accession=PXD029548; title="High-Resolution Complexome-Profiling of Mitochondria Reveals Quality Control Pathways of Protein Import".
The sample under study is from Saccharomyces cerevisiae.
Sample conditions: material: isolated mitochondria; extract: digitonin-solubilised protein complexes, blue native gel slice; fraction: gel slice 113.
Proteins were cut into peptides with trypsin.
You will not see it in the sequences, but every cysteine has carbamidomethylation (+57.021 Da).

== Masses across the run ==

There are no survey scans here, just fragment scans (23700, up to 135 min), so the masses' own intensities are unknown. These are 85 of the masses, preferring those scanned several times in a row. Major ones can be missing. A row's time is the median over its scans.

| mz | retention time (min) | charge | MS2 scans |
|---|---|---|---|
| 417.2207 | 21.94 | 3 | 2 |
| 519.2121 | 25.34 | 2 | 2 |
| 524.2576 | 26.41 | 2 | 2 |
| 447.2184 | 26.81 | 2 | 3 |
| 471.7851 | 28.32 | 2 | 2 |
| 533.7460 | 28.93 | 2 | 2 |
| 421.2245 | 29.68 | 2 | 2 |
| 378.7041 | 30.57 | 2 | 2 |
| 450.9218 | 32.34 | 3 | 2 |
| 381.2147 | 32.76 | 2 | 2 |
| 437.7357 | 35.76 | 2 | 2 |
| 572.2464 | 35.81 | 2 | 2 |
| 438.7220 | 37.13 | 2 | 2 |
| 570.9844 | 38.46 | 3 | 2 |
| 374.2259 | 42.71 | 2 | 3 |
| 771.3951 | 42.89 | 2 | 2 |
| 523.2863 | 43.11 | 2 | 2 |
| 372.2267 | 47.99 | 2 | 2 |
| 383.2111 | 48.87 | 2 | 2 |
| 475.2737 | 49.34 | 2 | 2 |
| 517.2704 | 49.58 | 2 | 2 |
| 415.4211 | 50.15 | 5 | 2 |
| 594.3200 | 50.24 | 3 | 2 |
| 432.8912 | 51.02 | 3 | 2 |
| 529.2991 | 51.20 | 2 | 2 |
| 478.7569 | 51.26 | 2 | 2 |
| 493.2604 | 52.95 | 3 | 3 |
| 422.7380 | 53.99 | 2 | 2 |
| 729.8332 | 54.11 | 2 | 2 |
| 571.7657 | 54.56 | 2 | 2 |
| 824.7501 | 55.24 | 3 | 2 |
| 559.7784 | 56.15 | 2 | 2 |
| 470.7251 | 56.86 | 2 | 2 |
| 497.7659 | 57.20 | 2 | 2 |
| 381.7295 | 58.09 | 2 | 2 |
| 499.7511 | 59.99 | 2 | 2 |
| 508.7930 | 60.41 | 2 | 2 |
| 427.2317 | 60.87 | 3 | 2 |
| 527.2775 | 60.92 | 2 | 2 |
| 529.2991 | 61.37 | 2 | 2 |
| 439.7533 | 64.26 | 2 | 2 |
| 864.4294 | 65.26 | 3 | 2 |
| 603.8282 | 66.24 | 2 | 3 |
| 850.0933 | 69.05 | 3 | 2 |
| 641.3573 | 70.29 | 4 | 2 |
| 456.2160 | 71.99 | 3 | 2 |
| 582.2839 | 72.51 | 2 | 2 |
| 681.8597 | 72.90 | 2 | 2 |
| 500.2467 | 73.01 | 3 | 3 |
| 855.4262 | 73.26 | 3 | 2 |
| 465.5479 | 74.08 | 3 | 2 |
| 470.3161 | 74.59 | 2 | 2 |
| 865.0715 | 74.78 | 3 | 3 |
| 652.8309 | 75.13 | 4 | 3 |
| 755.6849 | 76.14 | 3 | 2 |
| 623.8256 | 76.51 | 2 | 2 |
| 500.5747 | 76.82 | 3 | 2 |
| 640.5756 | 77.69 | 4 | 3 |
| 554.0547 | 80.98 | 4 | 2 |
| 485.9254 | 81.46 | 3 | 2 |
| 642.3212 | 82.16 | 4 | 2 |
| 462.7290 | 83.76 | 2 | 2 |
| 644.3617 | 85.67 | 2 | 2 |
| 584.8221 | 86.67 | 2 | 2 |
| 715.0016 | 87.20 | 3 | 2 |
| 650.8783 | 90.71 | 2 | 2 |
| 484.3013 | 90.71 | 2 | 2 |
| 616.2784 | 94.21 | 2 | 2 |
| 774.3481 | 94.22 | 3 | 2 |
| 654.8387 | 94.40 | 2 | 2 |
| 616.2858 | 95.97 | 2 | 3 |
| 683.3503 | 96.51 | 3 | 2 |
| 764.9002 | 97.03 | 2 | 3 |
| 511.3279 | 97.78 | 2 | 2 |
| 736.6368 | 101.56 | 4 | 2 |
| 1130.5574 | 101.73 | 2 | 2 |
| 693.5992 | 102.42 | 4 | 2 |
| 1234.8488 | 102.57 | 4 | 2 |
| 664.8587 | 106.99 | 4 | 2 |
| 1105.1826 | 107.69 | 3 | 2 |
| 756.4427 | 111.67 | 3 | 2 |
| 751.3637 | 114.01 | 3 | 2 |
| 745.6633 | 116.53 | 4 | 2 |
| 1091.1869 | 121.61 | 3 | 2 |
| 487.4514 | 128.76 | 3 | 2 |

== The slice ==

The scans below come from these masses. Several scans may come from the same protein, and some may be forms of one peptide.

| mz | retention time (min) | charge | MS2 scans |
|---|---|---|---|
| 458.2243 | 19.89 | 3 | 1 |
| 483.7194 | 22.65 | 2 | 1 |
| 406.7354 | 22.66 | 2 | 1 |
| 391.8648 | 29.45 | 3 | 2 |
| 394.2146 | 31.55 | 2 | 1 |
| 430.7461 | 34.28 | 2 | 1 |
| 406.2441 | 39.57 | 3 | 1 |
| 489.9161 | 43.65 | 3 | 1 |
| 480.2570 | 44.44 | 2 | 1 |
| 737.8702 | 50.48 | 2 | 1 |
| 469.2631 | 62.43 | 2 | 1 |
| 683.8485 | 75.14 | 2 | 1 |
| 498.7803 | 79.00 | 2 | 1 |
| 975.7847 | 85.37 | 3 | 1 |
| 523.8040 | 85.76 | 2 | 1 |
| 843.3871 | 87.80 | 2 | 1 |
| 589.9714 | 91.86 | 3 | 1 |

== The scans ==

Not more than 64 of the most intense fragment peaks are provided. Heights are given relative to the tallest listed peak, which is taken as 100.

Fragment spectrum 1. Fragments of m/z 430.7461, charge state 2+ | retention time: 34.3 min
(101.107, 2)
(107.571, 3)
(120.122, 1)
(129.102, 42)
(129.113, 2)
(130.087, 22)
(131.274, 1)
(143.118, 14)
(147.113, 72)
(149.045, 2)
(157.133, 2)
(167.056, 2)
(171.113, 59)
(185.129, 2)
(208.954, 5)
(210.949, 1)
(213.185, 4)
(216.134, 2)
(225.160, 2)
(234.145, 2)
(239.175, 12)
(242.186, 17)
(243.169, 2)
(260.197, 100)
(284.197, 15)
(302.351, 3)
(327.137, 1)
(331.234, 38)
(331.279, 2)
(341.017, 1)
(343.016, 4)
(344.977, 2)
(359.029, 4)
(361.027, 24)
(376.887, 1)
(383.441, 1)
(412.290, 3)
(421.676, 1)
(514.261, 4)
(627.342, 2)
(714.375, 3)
ID: no peptide assigned

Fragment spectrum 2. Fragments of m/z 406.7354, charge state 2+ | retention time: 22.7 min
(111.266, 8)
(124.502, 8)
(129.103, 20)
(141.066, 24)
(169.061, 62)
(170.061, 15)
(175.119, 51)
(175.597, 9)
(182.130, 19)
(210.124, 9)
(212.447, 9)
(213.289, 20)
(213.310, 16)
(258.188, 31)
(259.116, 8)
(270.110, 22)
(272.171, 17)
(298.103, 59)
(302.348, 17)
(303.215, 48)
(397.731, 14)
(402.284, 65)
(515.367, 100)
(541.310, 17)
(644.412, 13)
ID: no confident match

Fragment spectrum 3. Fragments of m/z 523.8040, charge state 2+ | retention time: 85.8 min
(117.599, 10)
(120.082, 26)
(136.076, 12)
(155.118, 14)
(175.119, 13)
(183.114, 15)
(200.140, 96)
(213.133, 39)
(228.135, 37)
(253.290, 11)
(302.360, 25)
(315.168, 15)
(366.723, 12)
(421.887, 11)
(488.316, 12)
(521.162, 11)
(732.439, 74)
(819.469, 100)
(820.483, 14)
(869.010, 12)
ID: NISPFTLVR
Probability correct: 0.99
Protein: Cardiolipin-specific deacylase 1, mitochondrial (CLD1, P53264)
Interpreted peaks:
(117.599, 10) = unassigned
(120.082, 26) = Imm-F
(136.076, 12) = unassigned
(155.118, 14) = unassigned
(175.119, 13) = y1
(183.114, 15) = unassigned
(200.140, 96) = a2
(213.133, 39) = unassigned
(228.135, 37) = b2
(253.290, 11) = unassigned
(302.360, 25) = unassigned
(315.168, 15) = b3
(366.723, 12) = y6^2
(421.887, 11) = unassigned
(488.316, 12) = y4
(521.162, 11) = unassigned
(732.439, 74) = y6
(819.469, 100) = y7
(820.483, 14) = unassigned
(869.010, 12) = unassigned

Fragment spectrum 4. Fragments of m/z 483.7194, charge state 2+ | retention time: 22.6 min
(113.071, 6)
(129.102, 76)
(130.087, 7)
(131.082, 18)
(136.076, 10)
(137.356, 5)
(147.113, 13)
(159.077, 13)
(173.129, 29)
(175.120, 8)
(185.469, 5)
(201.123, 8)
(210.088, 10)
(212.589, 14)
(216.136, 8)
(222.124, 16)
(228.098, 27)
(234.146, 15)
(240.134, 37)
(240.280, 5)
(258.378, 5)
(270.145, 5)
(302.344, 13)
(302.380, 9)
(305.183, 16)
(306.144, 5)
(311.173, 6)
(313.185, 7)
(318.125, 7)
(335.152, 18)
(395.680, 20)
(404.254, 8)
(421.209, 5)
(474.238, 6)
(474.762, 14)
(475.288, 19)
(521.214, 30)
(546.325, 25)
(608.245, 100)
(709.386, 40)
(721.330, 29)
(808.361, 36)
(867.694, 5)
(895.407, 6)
ID: ASSLSGECR
Probability correct: 0.99
Protein: Mitochondrial inner membrane protease ATP23 (ATP23, P53722)
Interpreted peaks:
(113.071, 6) = unassigned
(129.102, 76) = unassigned
(130.087, 7) = unassigned
(131.082, 18) = a2
(136.076, 10) = unassigned
(137.356, 5) = unassigned
(147.113, 13) = unassigned
(159.077, 13) = b2
(173.129, 29) = internal SL-28
(175.120, 8) = y1
(185.469, 5) = unassigned
(201.123, 8) = internal SL
(210.088, 10) = unassigned
(212.589, 14) = unassigned
(216.136, 8) = unassigned
(222.124, 16) = unassigned
(228.098, 27) = b3-18
(234.146, 15) = unassigned
(240.134, 37) = unassigned
(240.280, 5) = unassigned
(258.378, 5) = unassigned
(270.145, 5) = unassigned
(302.344, 13) = unassigned
(302.380, 9) = unassigned
(305.183, 16) = unassigned
(306.144, 5) = unassigned
(311.173, 6) = unassigned
(313.185, 7) = unassigned
(318.125, 7) = y2-17
(335.152, 18) = y2
(395.680, 20) = y7-18^2
(404.254, 8) = unassigned
(421.209, 5) = unassigned
(474.238, 6) = unassigned
(474.762, 14) = unassigned
(475.288, 19) = unassigned
(521.214, 30) = y4
(546.325, 25) = unassigned
(608.245, 100) = y5
(709.386, 40) = unassigned
(721.330, 29) = y6
(808.361, 36) = y7
(867.694, 5) = unassigned
(895.407, 6) = y8
Probable second peptide in the scan: EKYAAVASK (2+, m/z 483.77): y1 147.113, y2 234.146, y3 305.183, y4 404.254, b3 421.209, y5 475.288, y6 546.325, y7 709.386

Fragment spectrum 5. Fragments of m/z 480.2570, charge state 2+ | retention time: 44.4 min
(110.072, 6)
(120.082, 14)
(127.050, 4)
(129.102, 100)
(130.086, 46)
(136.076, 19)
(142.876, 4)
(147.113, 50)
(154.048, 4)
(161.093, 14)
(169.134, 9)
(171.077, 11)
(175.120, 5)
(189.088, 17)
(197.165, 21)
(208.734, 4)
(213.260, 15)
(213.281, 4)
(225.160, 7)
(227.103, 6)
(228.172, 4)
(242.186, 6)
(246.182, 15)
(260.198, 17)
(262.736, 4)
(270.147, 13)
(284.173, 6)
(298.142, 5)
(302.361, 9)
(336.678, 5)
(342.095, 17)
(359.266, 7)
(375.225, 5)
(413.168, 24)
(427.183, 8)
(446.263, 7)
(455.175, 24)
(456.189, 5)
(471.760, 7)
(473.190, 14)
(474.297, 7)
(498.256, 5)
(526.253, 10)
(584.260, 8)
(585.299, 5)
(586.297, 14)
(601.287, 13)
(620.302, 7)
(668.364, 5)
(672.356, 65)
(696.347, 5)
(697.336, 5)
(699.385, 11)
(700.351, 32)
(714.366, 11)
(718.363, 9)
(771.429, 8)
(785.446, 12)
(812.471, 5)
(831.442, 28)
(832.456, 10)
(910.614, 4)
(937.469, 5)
ID: TSVPEADLK
Probability correct: 0.99
Protein: Cardiolipin-specific deacylase 1, mitochondrial (CLD1, P53264)
Interpreted peaks:
(110.072, 6) = unassigned
(120.082, 14) = unassigned
(127.050, 4) = unassigned
(129.102, 100) = y1-18
(130.086, 46) = y1-17
(136.076, 19) = unassigned
(142.876, 4) = unassigned
(147.113, 50) = y1
(154.048, 4) = unassigned
(161.093, 14) = a2
(169.134, 9) = unassigned
(171.077, 11) = b2-18
(175.120, 5) = unassigned
(189.088, 17) = b2
(197.165, 21) = unassigned
(208.734, 4) = unassigned
(213.260, 15) = unassigned
(213.281, 4) = unassigned
(225.160, 7) = unassigned
(227.103, 6) = unassigned
(228.172, 4) = unassigned
(242.186, 6) = y2-18
(246.182, 15) = unassigned
(260.198, 17) = y2
(262.736, 4) = unassigned
(270.147, 13) = b3-18
(284.173, 6) = unassigned
(298.142, 5) = internal PEA
(302.361, 9) = unassigned
(336.678, 5) = unassigned
(342.095, 17) = unassigned
(359.266, 7) = unassigned
(375.225, 5) = y3
(413.168, 24) = internal PEAD
(427.183, 8) = unassigned
(446.263, 7) = y4
(455.175, 24) = unassigned
(456.189, 5) = unassigned
(471.760, 7) = unassigned
(473.190, 14) = unassigned
(474.297, 7) = unassigned
(498.256, 5) = unassigned
(526.253, 10) = internal PEADL
(584.260, 8) = unassigned
(585.299, 5) = unassigned
(586.297, 14) = unassigned
(601.287, 13) = unassigned
(620.302, 7) = unassigned
(668.364, 5) = unassigned
(672.356, 65) = y6
(696.347, 5) = unassigned
(697.336, 5) = unassigned
(699.385, 11) = unassigned
(700.351, 32) = unassigned
(714.366, 11) = unassigned
(718.363, 9) = unassigned
(771.429, 8) = y7
(785.446, 12) = unassigned
(812.471, 5) = unassigned
(831.442, 28) = unassigned
(832.456, 10) = unassigned
(910.614, 4) = unassigned
(937.469, 5) = unassigned

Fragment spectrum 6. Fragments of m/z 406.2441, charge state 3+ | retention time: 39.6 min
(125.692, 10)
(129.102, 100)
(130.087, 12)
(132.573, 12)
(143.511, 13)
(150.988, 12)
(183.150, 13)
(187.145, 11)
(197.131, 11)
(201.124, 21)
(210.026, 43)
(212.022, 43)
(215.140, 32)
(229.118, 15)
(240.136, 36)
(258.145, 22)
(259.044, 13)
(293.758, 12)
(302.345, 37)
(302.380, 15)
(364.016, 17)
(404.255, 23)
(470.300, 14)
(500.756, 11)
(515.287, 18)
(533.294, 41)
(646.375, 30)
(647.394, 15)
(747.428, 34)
ID: KVEITLEKEK
Probability correct: 0.90
Protein: Protein ERP2 (ERP2, P39704) (or a close relative)
Interpreted peaks:
(125.692, 10) = unassigned
(129.102, 100) = y1-18
(130.087, 12) = y1-17
(132.573, 12) = unassigned
(143.511, 13) = unassigned
(150.988, 12) = unassigned
(183.150, 13) = unassigned
(187.145, 11) = unassigned
(197.131, 11) = unassigned
(201.124, 21) = unassigned
(210.026, 43) = unassigned
(212.022, 43) = unassigned
(215.140, 32) = unassigned
(229.118, 15) = unassigned
(240.136, 36) = unassigned
(258.145, 22) = y2-18
(259.044, 13) = unassigned
(293.758, 12) = unassigned
(302.345, 37) = unassigned
(302.380, 15) = unassigned
(364.016, 17) = unassigned
(404.255, 23) = y3
(470.300, 14) = b4
(500.756, 11) = unassigned
(515.287, 18) = y4-18
(533.294, 41) = y4
(646.375, 30) = y5
(647.394, 15) = unassigned
(747.428, 34) = y6

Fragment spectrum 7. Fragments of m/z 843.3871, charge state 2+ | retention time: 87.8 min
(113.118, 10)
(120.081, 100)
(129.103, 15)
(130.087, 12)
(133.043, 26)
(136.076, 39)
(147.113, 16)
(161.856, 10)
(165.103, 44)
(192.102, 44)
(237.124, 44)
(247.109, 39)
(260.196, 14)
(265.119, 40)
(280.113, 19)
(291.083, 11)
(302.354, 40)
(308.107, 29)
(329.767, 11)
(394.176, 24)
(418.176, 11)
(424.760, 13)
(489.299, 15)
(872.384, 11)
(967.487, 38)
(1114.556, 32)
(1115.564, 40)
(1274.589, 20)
ID: YTFCFSNNYGTALK
Probability correct: 0.99
Protein: Protein ERP2 (ERP2, P39704)
Interpreted peaks:
(113.118, 10) = unassigned
(120.081, 100) = Imm-F
(129.103, 15) = y1-18
(130.087, 12) = y1-17
(133.043, 26) = Imm-C(cam)
(136.076, 39) = Imm-Y
(147.113, 16) = y1
(161.856, 10) = unassigned
(165.103, 44) = unassigned
(192.102, 44) = unassigned
(237.124, 44) = a2
(247.109, 39) = b2-18
(260.196, 14) = y2
(265.119, 40) = b2
(280.113, 19) = internal FC-28
(291.083, 11) = unassigned
(302.354, 40) = unassigned
(308.107, 29) = internal FC
(329.767, 11) = unassigned
(394.176, 24) = b3-18
(418.176, 11) = unassigned
(424.760, 13) = unassigned
(489.299, 15) = y5
(872.384, 11) = unassigned
(967.487, 38) = y9
(1114.556, 32) = y10
(1115.564, 40) = y10 M+1
(1274.589, 20) = y11

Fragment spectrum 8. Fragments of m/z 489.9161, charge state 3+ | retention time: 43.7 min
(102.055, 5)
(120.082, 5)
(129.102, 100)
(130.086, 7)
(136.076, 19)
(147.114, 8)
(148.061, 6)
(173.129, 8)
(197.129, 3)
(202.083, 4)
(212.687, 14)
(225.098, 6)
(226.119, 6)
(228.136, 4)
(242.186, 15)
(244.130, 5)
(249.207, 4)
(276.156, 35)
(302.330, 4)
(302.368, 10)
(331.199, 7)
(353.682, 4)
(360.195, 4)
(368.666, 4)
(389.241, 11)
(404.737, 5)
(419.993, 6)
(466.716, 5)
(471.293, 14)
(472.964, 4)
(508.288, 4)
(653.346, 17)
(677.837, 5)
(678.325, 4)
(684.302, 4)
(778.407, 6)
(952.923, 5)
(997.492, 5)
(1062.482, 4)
ID: INDKNTEYTLKE
Probability correct: 0.99
Protein: MIOREX complex component 9 (MRX9, Q07349)
Interpreted peaks:
(102.055, 5) = Imm-E
(120.082, 5) = unassigned
(129.102, 100) = unassigned
(130.086, 7) = unassigned
(136.076, 19) = Imm-Y
(147.114, 8) = unassigned
(148.061, 6) = y1
(173.129, 8) = unassigned
(197.129, 3) = unassigned
(202.083, 4) = unassigned
(212.687, 14) = unassigned
(225.098, 6) = unassigned
(226.119, 6) = unassigned
(228.136, 4) = b2
(242.186, 15) = unassigned
(244.130, 5) = unassigned
(249.207, 4) = unassigned
(276.156, 35) = y2
(302.330, 4) = unassigned
(302.368, 10) = unassigned
(331.199, 7) = unassigned
(353.682, 4) = unassigned
(360.195, 4) = unassigned
(368.666, 4) = unassigned
(389.241, 11) = y3
(404.737, 5) = unassigned
(419.993, 6) = unassigned
(466.716, 5) = unassigned
(471.293, 14) = unassigned
(472.964, 4) = unassigned
(508.288, 4) = unassigned
(653.346, 17) = y5
(677.837, 5) = y11^2
(678.325, 4) = unassigned
(684.302, 4) = unassigned
(778.407, 6) = unassigned
(952.923, 5) = unassigned
(997.492, 5) = y8
(1062.482, 4) = b9-17

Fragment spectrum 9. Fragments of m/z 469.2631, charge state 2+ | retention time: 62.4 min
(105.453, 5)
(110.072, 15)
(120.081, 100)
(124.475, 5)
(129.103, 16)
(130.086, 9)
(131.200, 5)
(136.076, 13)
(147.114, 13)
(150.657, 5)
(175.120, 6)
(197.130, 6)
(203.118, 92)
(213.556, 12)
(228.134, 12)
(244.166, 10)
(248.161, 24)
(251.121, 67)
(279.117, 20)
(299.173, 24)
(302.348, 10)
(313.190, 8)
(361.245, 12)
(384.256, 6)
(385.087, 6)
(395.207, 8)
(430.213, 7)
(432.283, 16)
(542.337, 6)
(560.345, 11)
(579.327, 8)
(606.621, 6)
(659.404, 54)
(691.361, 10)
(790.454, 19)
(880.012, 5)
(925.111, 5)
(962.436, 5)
ID: FMVQAITK
Probability correct: 0.99
Protein: Mitochondrial inner membrane protease ATP23 (ATP23, P53722)
Interpreted peaks:
(105.453, 5) = unassigned
(110.072, 15) = unassigned
(120.081, 100) = Imm-F
(124.475, 5) = unassigned
(129.103, 16) = y1-18
(130.086, 9) = y1-17
(131.200, 5) = unassigned
(136.076, 13) = unassigned
(147.114, 13) = y1
(150.657, 5) = unassigned
(175.120, 6) = unassigned
(197.130, 6) = unassigned
(203.118, 92) = unassigned
(213.556, 12) = unassigned
(228.134, 12) = internal VQ
(244.166, 10) = unassigned
(248.161, 24) = y2
(251.121, 67) = a2
(279.117, 20) = b2
(299.173, 24) = internal VQA
(302.348, 10) = unassigned
(313.190, 8) = internal QAI
(361.245, 12) = y3
(384.256, 6) = unassigned
(385.087, 6) = unassigned
(395.207, 8) = unassigned
(430.213, 7) = internal MVQA
(432.283, 16) = y4
(542.337, 6) = y5-18
(560.345, 11) = y5
(579.327, 8) = unassigned
(606.621, 6) = unassigned
(659.404, 54) = y6
(691.361, 10) = unassigned
(790.454, 19) = y7
(880.012, 5) = unassigned
(925.111, 5) = unassigned
(962.436, 5) = unassigned

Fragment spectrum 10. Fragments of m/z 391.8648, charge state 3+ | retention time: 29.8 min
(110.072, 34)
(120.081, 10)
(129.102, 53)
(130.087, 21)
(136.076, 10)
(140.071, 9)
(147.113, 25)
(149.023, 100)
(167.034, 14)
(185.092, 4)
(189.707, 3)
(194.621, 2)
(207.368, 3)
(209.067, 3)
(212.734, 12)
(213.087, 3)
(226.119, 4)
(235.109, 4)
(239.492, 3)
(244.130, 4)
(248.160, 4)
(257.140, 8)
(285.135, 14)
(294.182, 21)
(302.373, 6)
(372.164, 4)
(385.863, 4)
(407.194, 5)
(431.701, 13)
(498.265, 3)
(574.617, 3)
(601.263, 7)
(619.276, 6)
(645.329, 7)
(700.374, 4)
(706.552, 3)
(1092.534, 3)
ID: none found

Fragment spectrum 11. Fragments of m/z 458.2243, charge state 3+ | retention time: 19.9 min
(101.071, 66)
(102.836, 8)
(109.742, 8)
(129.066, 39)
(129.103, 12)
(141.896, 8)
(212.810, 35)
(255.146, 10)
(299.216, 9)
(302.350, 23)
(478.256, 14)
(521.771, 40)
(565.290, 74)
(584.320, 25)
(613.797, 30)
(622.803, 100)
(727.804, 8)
ID: GADSSNTRPQSPR
Probability correct: 0.90
Protein: Cardiolipin-specific deacylase 1, mitochondrial (CLD1, P53264)
Interpreted peaks:
(101.071, 66) = a2
(102.836, 8) = unassigned
(109.742, 8) = unassigned
(129.066, 39) = b2
(129.103, 12) = unassigned
(141.896, 8) = unassigned
(212.810, 35) = unassigned
(255.146, 10) = y2-17
(299.216, 9) = unassigned
(302.350, 23) = unassigned
(478.256, 14) = y8^2
(521.771, 40) = y9^2
(565.290, 74) = y10^2
(584.320, 25) = y5
(613.797, 30) = y11-18^2
(622.803, 100) = y11^2
(727.804, 8) = unassigned

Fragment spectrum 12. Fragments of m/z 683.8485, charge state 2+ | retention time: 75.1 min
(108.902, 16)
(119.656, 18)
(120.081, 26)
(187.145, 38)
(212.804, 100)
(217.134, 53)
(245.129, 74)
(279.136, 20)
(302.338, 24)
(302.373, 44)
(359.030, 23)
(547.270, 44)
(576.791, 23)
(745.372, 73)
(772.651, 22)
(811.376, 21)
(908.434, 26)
ID: TLPFYPTPSESK
Probability correct: 0.90
Protein: Cardiolipin-specific deacylase 1, mitochondrial (CLD1, P53264)
Interpreted peaks:
(108.902, 16) = unassigned
(119.656, 18) = unassigned
(120.081, 26) = Imm-F
(187.145, 38) = a2
(212.804, 100) = unassigned
(217.134, 53) = unassigned
(245.129, 74) = unassigned
(279.136, 20) = unassigned
(302.338, 24) = unassigned
(302.373, 44) = unassigned
(359.030, 23) = unassigned
(547.270, 44) = y5
(576.791, 23) = y10^2
(745.372, 73) = y7
(772.651, 22) = unassigned
(811.376, 21) = unassigned
(908.434, 26) = y8

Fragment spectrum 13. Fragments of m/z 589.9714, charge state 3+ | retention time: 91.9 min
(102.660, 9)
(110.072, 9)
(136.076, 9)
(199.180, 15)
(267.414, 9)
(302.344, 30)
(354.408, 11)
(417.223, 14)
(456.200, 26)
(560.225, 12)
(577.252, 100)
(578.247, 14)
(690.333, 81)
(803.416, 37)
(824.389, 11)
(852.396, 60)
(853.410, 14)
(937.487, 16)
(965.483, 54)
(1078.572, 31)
ID: GGGFHPELGILLCQNR
Probability correct: 0.90
Protein: Mitochondrial inner membrane protease ATP23 (ATP23, P53722)
Interpreted peaks:
(102.660, 9) = unassigned
(110.072, 9) = Imm-H
(136.076, 9) = unassigned
(199.180, 15) = unassigned
(267.414, 9) = unassigned
(302.344, 30) = unassigned
(354.408, 11) = unassigned
(417.223, 14) = y3
(456.200, 26) = b5
(560.225, 12) = y4-17
(577.252, 100) = y4
(578.247, 14) = unassigned
(690.333, 81) = y5
(803.416, 37) = y6
(824.389, 11) = unassigned
(852.396, 60) = b9
(853.410, 14) = unassigned
(937.487, 16) = a10
(965.483, 54) = b10
(1078.572, 31) = b11

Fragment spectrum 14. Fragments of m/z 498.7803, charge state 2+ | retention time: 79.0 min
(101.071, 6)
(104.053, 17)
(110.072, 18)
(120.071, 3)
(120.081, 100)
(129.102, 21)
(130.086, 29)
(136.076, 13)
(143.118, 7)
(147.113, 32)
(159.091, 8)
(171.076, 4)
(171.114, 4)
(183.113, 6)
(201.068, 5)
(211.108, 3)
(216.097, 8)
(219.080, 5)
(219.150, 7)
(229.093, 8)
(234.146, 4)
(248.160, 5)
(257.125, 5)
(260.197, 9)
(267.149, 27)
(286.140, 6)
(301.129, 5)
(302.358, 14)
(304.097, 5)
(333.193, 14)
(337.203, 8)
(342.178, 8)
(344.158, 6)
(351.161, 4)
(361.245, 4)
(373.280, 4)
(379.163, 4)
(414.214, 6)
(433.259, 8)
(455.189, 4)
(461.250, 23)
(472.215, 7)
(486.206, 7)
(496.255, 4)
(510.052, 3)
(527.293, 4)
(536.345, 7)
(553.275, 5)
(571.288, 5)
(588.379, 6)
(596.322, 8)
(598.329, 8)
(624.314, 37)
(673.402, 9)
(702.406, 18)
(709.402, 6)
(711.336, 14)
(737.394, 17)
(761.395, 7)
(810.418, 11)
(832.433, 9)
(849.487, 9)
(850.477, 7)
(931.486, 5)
ID: FFNNILTK
Probability correct: 0.98
Protein: Cardiolipin-specific deacylase 1, mitochondrial (CLD1, P53264)
Interpreted peaks:
(101.071, 6) = unassigned
(104.053, 17) = unassigned
(110.072, 18) = unassigned
(120.071, 3) = unassigned
(120.081, 100) = Imm-F
(129.102, 21) = y1-18
(130.086, 29) = y1-17
(136.076, 13) = unassigned
(143.118, 7) = unassigned
(147.113, 32) = y1
(159.091, 8) = unassigned
(171.076, 4) = unassigned
(171.114, 4) = unassigned
(183.113, 6) = unassigned
(201.068, 5) = unassigned
(211.108, 3) = unassigned
(216.097, 8) = unassigned
(219.080, 5) = unassigned
(219.150, 7) = unassigned
(229.093, 8) = unassigned
(234.146, 4) = unassigned
(248.160, 5) = y2
(257.125, 5) = unassigned
(260.197, 9) = unassigned
(267.149, 27) = a2
(286.140, 6) = unassigned
(301.129, 5) = unassigned
(302.358, 14) = unassigned
(304.097, 5) = unassigned
(333.193, 14) = unassigned
(337.203, 8) = unassigned
(342.178, 8) = internal NNI
(344.158, 6) = unassigned
(351.161, 4) = unassigned
(361.245, 4) = y3
(373.280, 4) = unassigned
(379.163, 4) = unassigned
(414.214, 6) = unassigned
(433.259, 8) = unassigned
(455.189, 4) = unassigned
(461.250, 23) = unassigned
(472.215, 7) = unassigned
(486.206, 7) = unassigned
(496.255, 4) = unassigned
(510.052, 3) = unassigned
(527.293, 4) = unassigned
(536.345, 7) = unassigned
(553.275, 5) = unassigned
(571.288, 5) = unassigned
(588.379, 6) = y5
(596.322, 8) = unassigned
(598.329, 8) = unassigned
(624.314, 37) = unassigned
(673.402, 9) = unassigned
(702.406, 18) = y6
(709.402, 6) = unassigned
(711.336, 14) = unassigned
(737.394, 17) = unassigned
(761.395, 7) = unassigned
(810.418, 11) = unassigned
(832.433, 9) = b7-18
(849.487, 9) = y7
(850.477, 7) = unassigned
(931.486, 5) = unassigned
Probable second peptide in the scan: NTGAQVIVSGAYWK (3+, m/z 498.60): b2 216.097, y2 333.193, b4 344.158, b5 472.215, y3 496.255, y5 624.314, y7 810.418

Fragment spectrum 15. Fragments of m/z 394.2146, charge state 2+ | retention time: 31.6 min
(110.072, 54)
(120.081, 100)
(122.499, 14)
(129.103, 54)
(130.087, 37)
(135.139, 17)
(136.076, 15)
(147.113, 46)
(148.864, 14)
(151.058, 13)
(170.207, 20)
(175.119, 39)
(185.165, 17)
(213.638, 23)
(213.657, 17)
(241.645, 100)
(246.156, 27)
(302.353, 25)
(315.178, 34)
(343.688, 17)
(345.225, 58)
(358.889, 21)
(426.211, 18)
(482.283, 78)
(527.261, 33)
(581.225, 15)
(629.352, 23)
ID: TGFHVAR
Probability correct: 0.99
Protein: Mitochondrial inner membrane protease ATP23 (ATP23, P53722)
Interpreted peaks:
(110.072, 54) = Imm-H
(120.081, 100) = Imm-F
(122.499, 14) = unassigned
(129.103, 54) = unassigned
(130.087, 37) = unassigned
(135.139, 17) = unassigned
(136.076, 15) = unassigned
(147.113, 46) = unassigned
(148.864, 14) = unassigned
(151.058, 13) = unassigned
(170.207, 20) = unassigned
(175.119, 39) = y1
(185.165, 17) = unassigned
(213.638, 23) = unassigned
(213.657, 17) = unassigned
(241.645, 100) = y4^2
(246.156, 27) = y2
(302.353, 25) = unassigned
(315.178, 34) = y5^2
(343.688, 17) = y6^2
(345.225, 58) = y3
(358.889, 21) = unassigned
(426.211, 18) = unassigned
(482.283, 78) = y4
(527.261, 33) = unassigned
(581.225, 15) = unassigned
(629.352, 23) = y5

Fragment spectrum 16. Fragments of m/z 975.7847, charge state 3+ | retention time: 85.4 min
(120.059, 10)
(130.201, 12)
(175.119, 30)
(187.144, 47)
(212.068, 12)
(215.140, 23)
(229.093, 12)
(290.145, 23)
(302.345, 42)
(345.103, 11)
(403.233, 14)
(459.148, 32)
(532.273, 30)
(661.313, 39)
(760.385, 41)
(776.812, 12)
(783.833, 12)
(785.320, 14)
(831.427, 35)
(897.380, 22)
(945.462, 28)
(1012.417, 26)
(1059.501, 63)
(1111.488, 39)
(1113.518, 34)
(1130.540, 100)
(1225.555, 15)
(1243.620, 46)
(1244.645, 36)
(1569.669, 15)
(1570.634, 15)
ID: TLTDEHEADVNNDDIIANNAVEEIDR
Probability correct: 0.99
Protein: Protein ERP2 (ERP2, P39704)
Interpreted peaks:
(120.059, 10) = unassigned
(130.201, 12) = unassigned
(175.119, 30) = y1
(187.144, 47) = a2
(212.068, 12) = unassigned
(215.140, 23) = b2
(229.093, 12) = internal NN
(290.145, 23) = y2
(302.345, 42) = unassigned
(345.103, 11) = internal NDD
(403.233, 14) = y3
(459.148, 32) = internal NNDD
(532.273, 30) = y4
(661.313, 39) = y5
(760.385, 41) = y6
(776.812, 12) = b14-17^2
(783.833, 12) = unassigned
(785.320, 14) = b14^2
(831.427, 35) = y7
(897.380, 22) = b8
(945.462, 28) = y8
(1012.417, 26) = b9
(1059.501, 63) = y9
(1111.488, 39) = b10
(1113.518, 34) = y10-17
(1130.540, 100) = y10
(1225.555, 15) = b11
(1243.620, 46) = y11
(1244.645, 36) = unassigned
(1569.669, 15) = unassigned
(1570.634, 15) = unassigned

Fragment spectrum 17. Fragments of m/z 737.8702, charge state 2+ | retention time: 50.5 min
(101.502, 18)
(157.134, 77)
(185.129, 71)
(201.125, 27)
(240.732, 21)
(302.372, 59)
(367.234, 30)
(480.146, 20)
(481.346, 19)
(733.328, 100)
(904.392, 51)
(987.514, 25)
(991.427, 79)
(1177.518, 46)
ID: AIISVSGNPNCQSK
Probability correct: 0.90
Protein: Mitochondrial inner membrane protease ATP23 (ATP23, P53722)
Interpreted peaks:
(101.502, 18) = unassigned
(157.134, 77) = a2
(185.129, 71) = b2
(201.125, 27) = internal IS
(240.732, 21) = unassigned
(302.372, 59) = unassigned
(367.234, 30) = b4-18
(480.146, 20) = unassigned
(481.346, 19) = unassigned
(733.328, 100) = y6
(904.392, 51) = y8
(987.514, 25) = unassigned
(991.427, 79) = y9
(1177.518, 46) = y11

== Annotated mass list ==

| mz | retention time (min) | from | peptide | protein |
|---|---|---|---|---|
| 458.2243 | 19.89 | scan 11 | GADSSNTRPQSPR | CLD1 |
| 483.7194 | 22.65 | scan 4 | ASSLSGECR | ATP23 |
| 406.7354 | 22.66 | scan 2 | not assigned | - |
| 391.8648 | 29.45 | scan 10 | not assigned | - |
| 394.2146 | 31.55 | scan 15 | TGFHVAR | ATP23 |
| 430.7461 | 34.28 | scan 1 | not assigned | - |
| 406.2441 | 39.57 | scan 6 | KVEITLEKEK | ERP2 (or a close relative) |
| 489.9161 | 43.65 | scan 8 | INDKNTEYTLKE | MRX9 |
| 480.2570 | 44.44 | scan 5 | TSVPEADLK | CLD1 |
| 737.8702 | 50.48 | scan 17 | AIISVSGNPNCQSK | ATP23 |
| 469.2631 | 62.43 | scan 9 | FMVQAITK | ATP23 |
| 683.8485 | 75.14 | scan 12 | TLPFYPTPSESK | CLD1 |
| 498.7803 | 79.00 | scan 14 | FFNNILTK | CLD1 |
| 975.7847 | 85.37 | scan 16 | TLTDEHEADVNNDDIIANNAVEEIDR | ERP2 |
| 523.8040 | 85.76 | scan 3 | NISPFTLVR | CLD1 |
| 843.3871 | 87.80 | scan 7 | YTFCFSNNYGTALK | ERP2 |
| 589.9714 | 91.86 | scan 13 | GGGFHPELGILLCQNR | ATP23 |

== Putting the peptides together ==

- Scans 3, 5, 11, 12 and 14: 5 peptides of Cardiolipin-specific deacylase 1, mitochondrial (CLD1, P53264). These scans cover residues 22-34, 96-107, 133-141, 289-297 and 433-440 of its 445 residues.
- Scans 4, 9, 13, 15 and 17: 5 peptides of Mitochondrial inner membrane protease ATP23 (ATP23, P53722). These scans cover residues 65-72, 96-111, 152-160, 172-178 and 188-201 of its 227 residues.
- Scans 6, 7 and 16: 3 peptides of Protein ERP2 (ERP2, P39704). These scans cover residues 102-151 of its 215 residues. 1 of the peptides could also come from a close relative.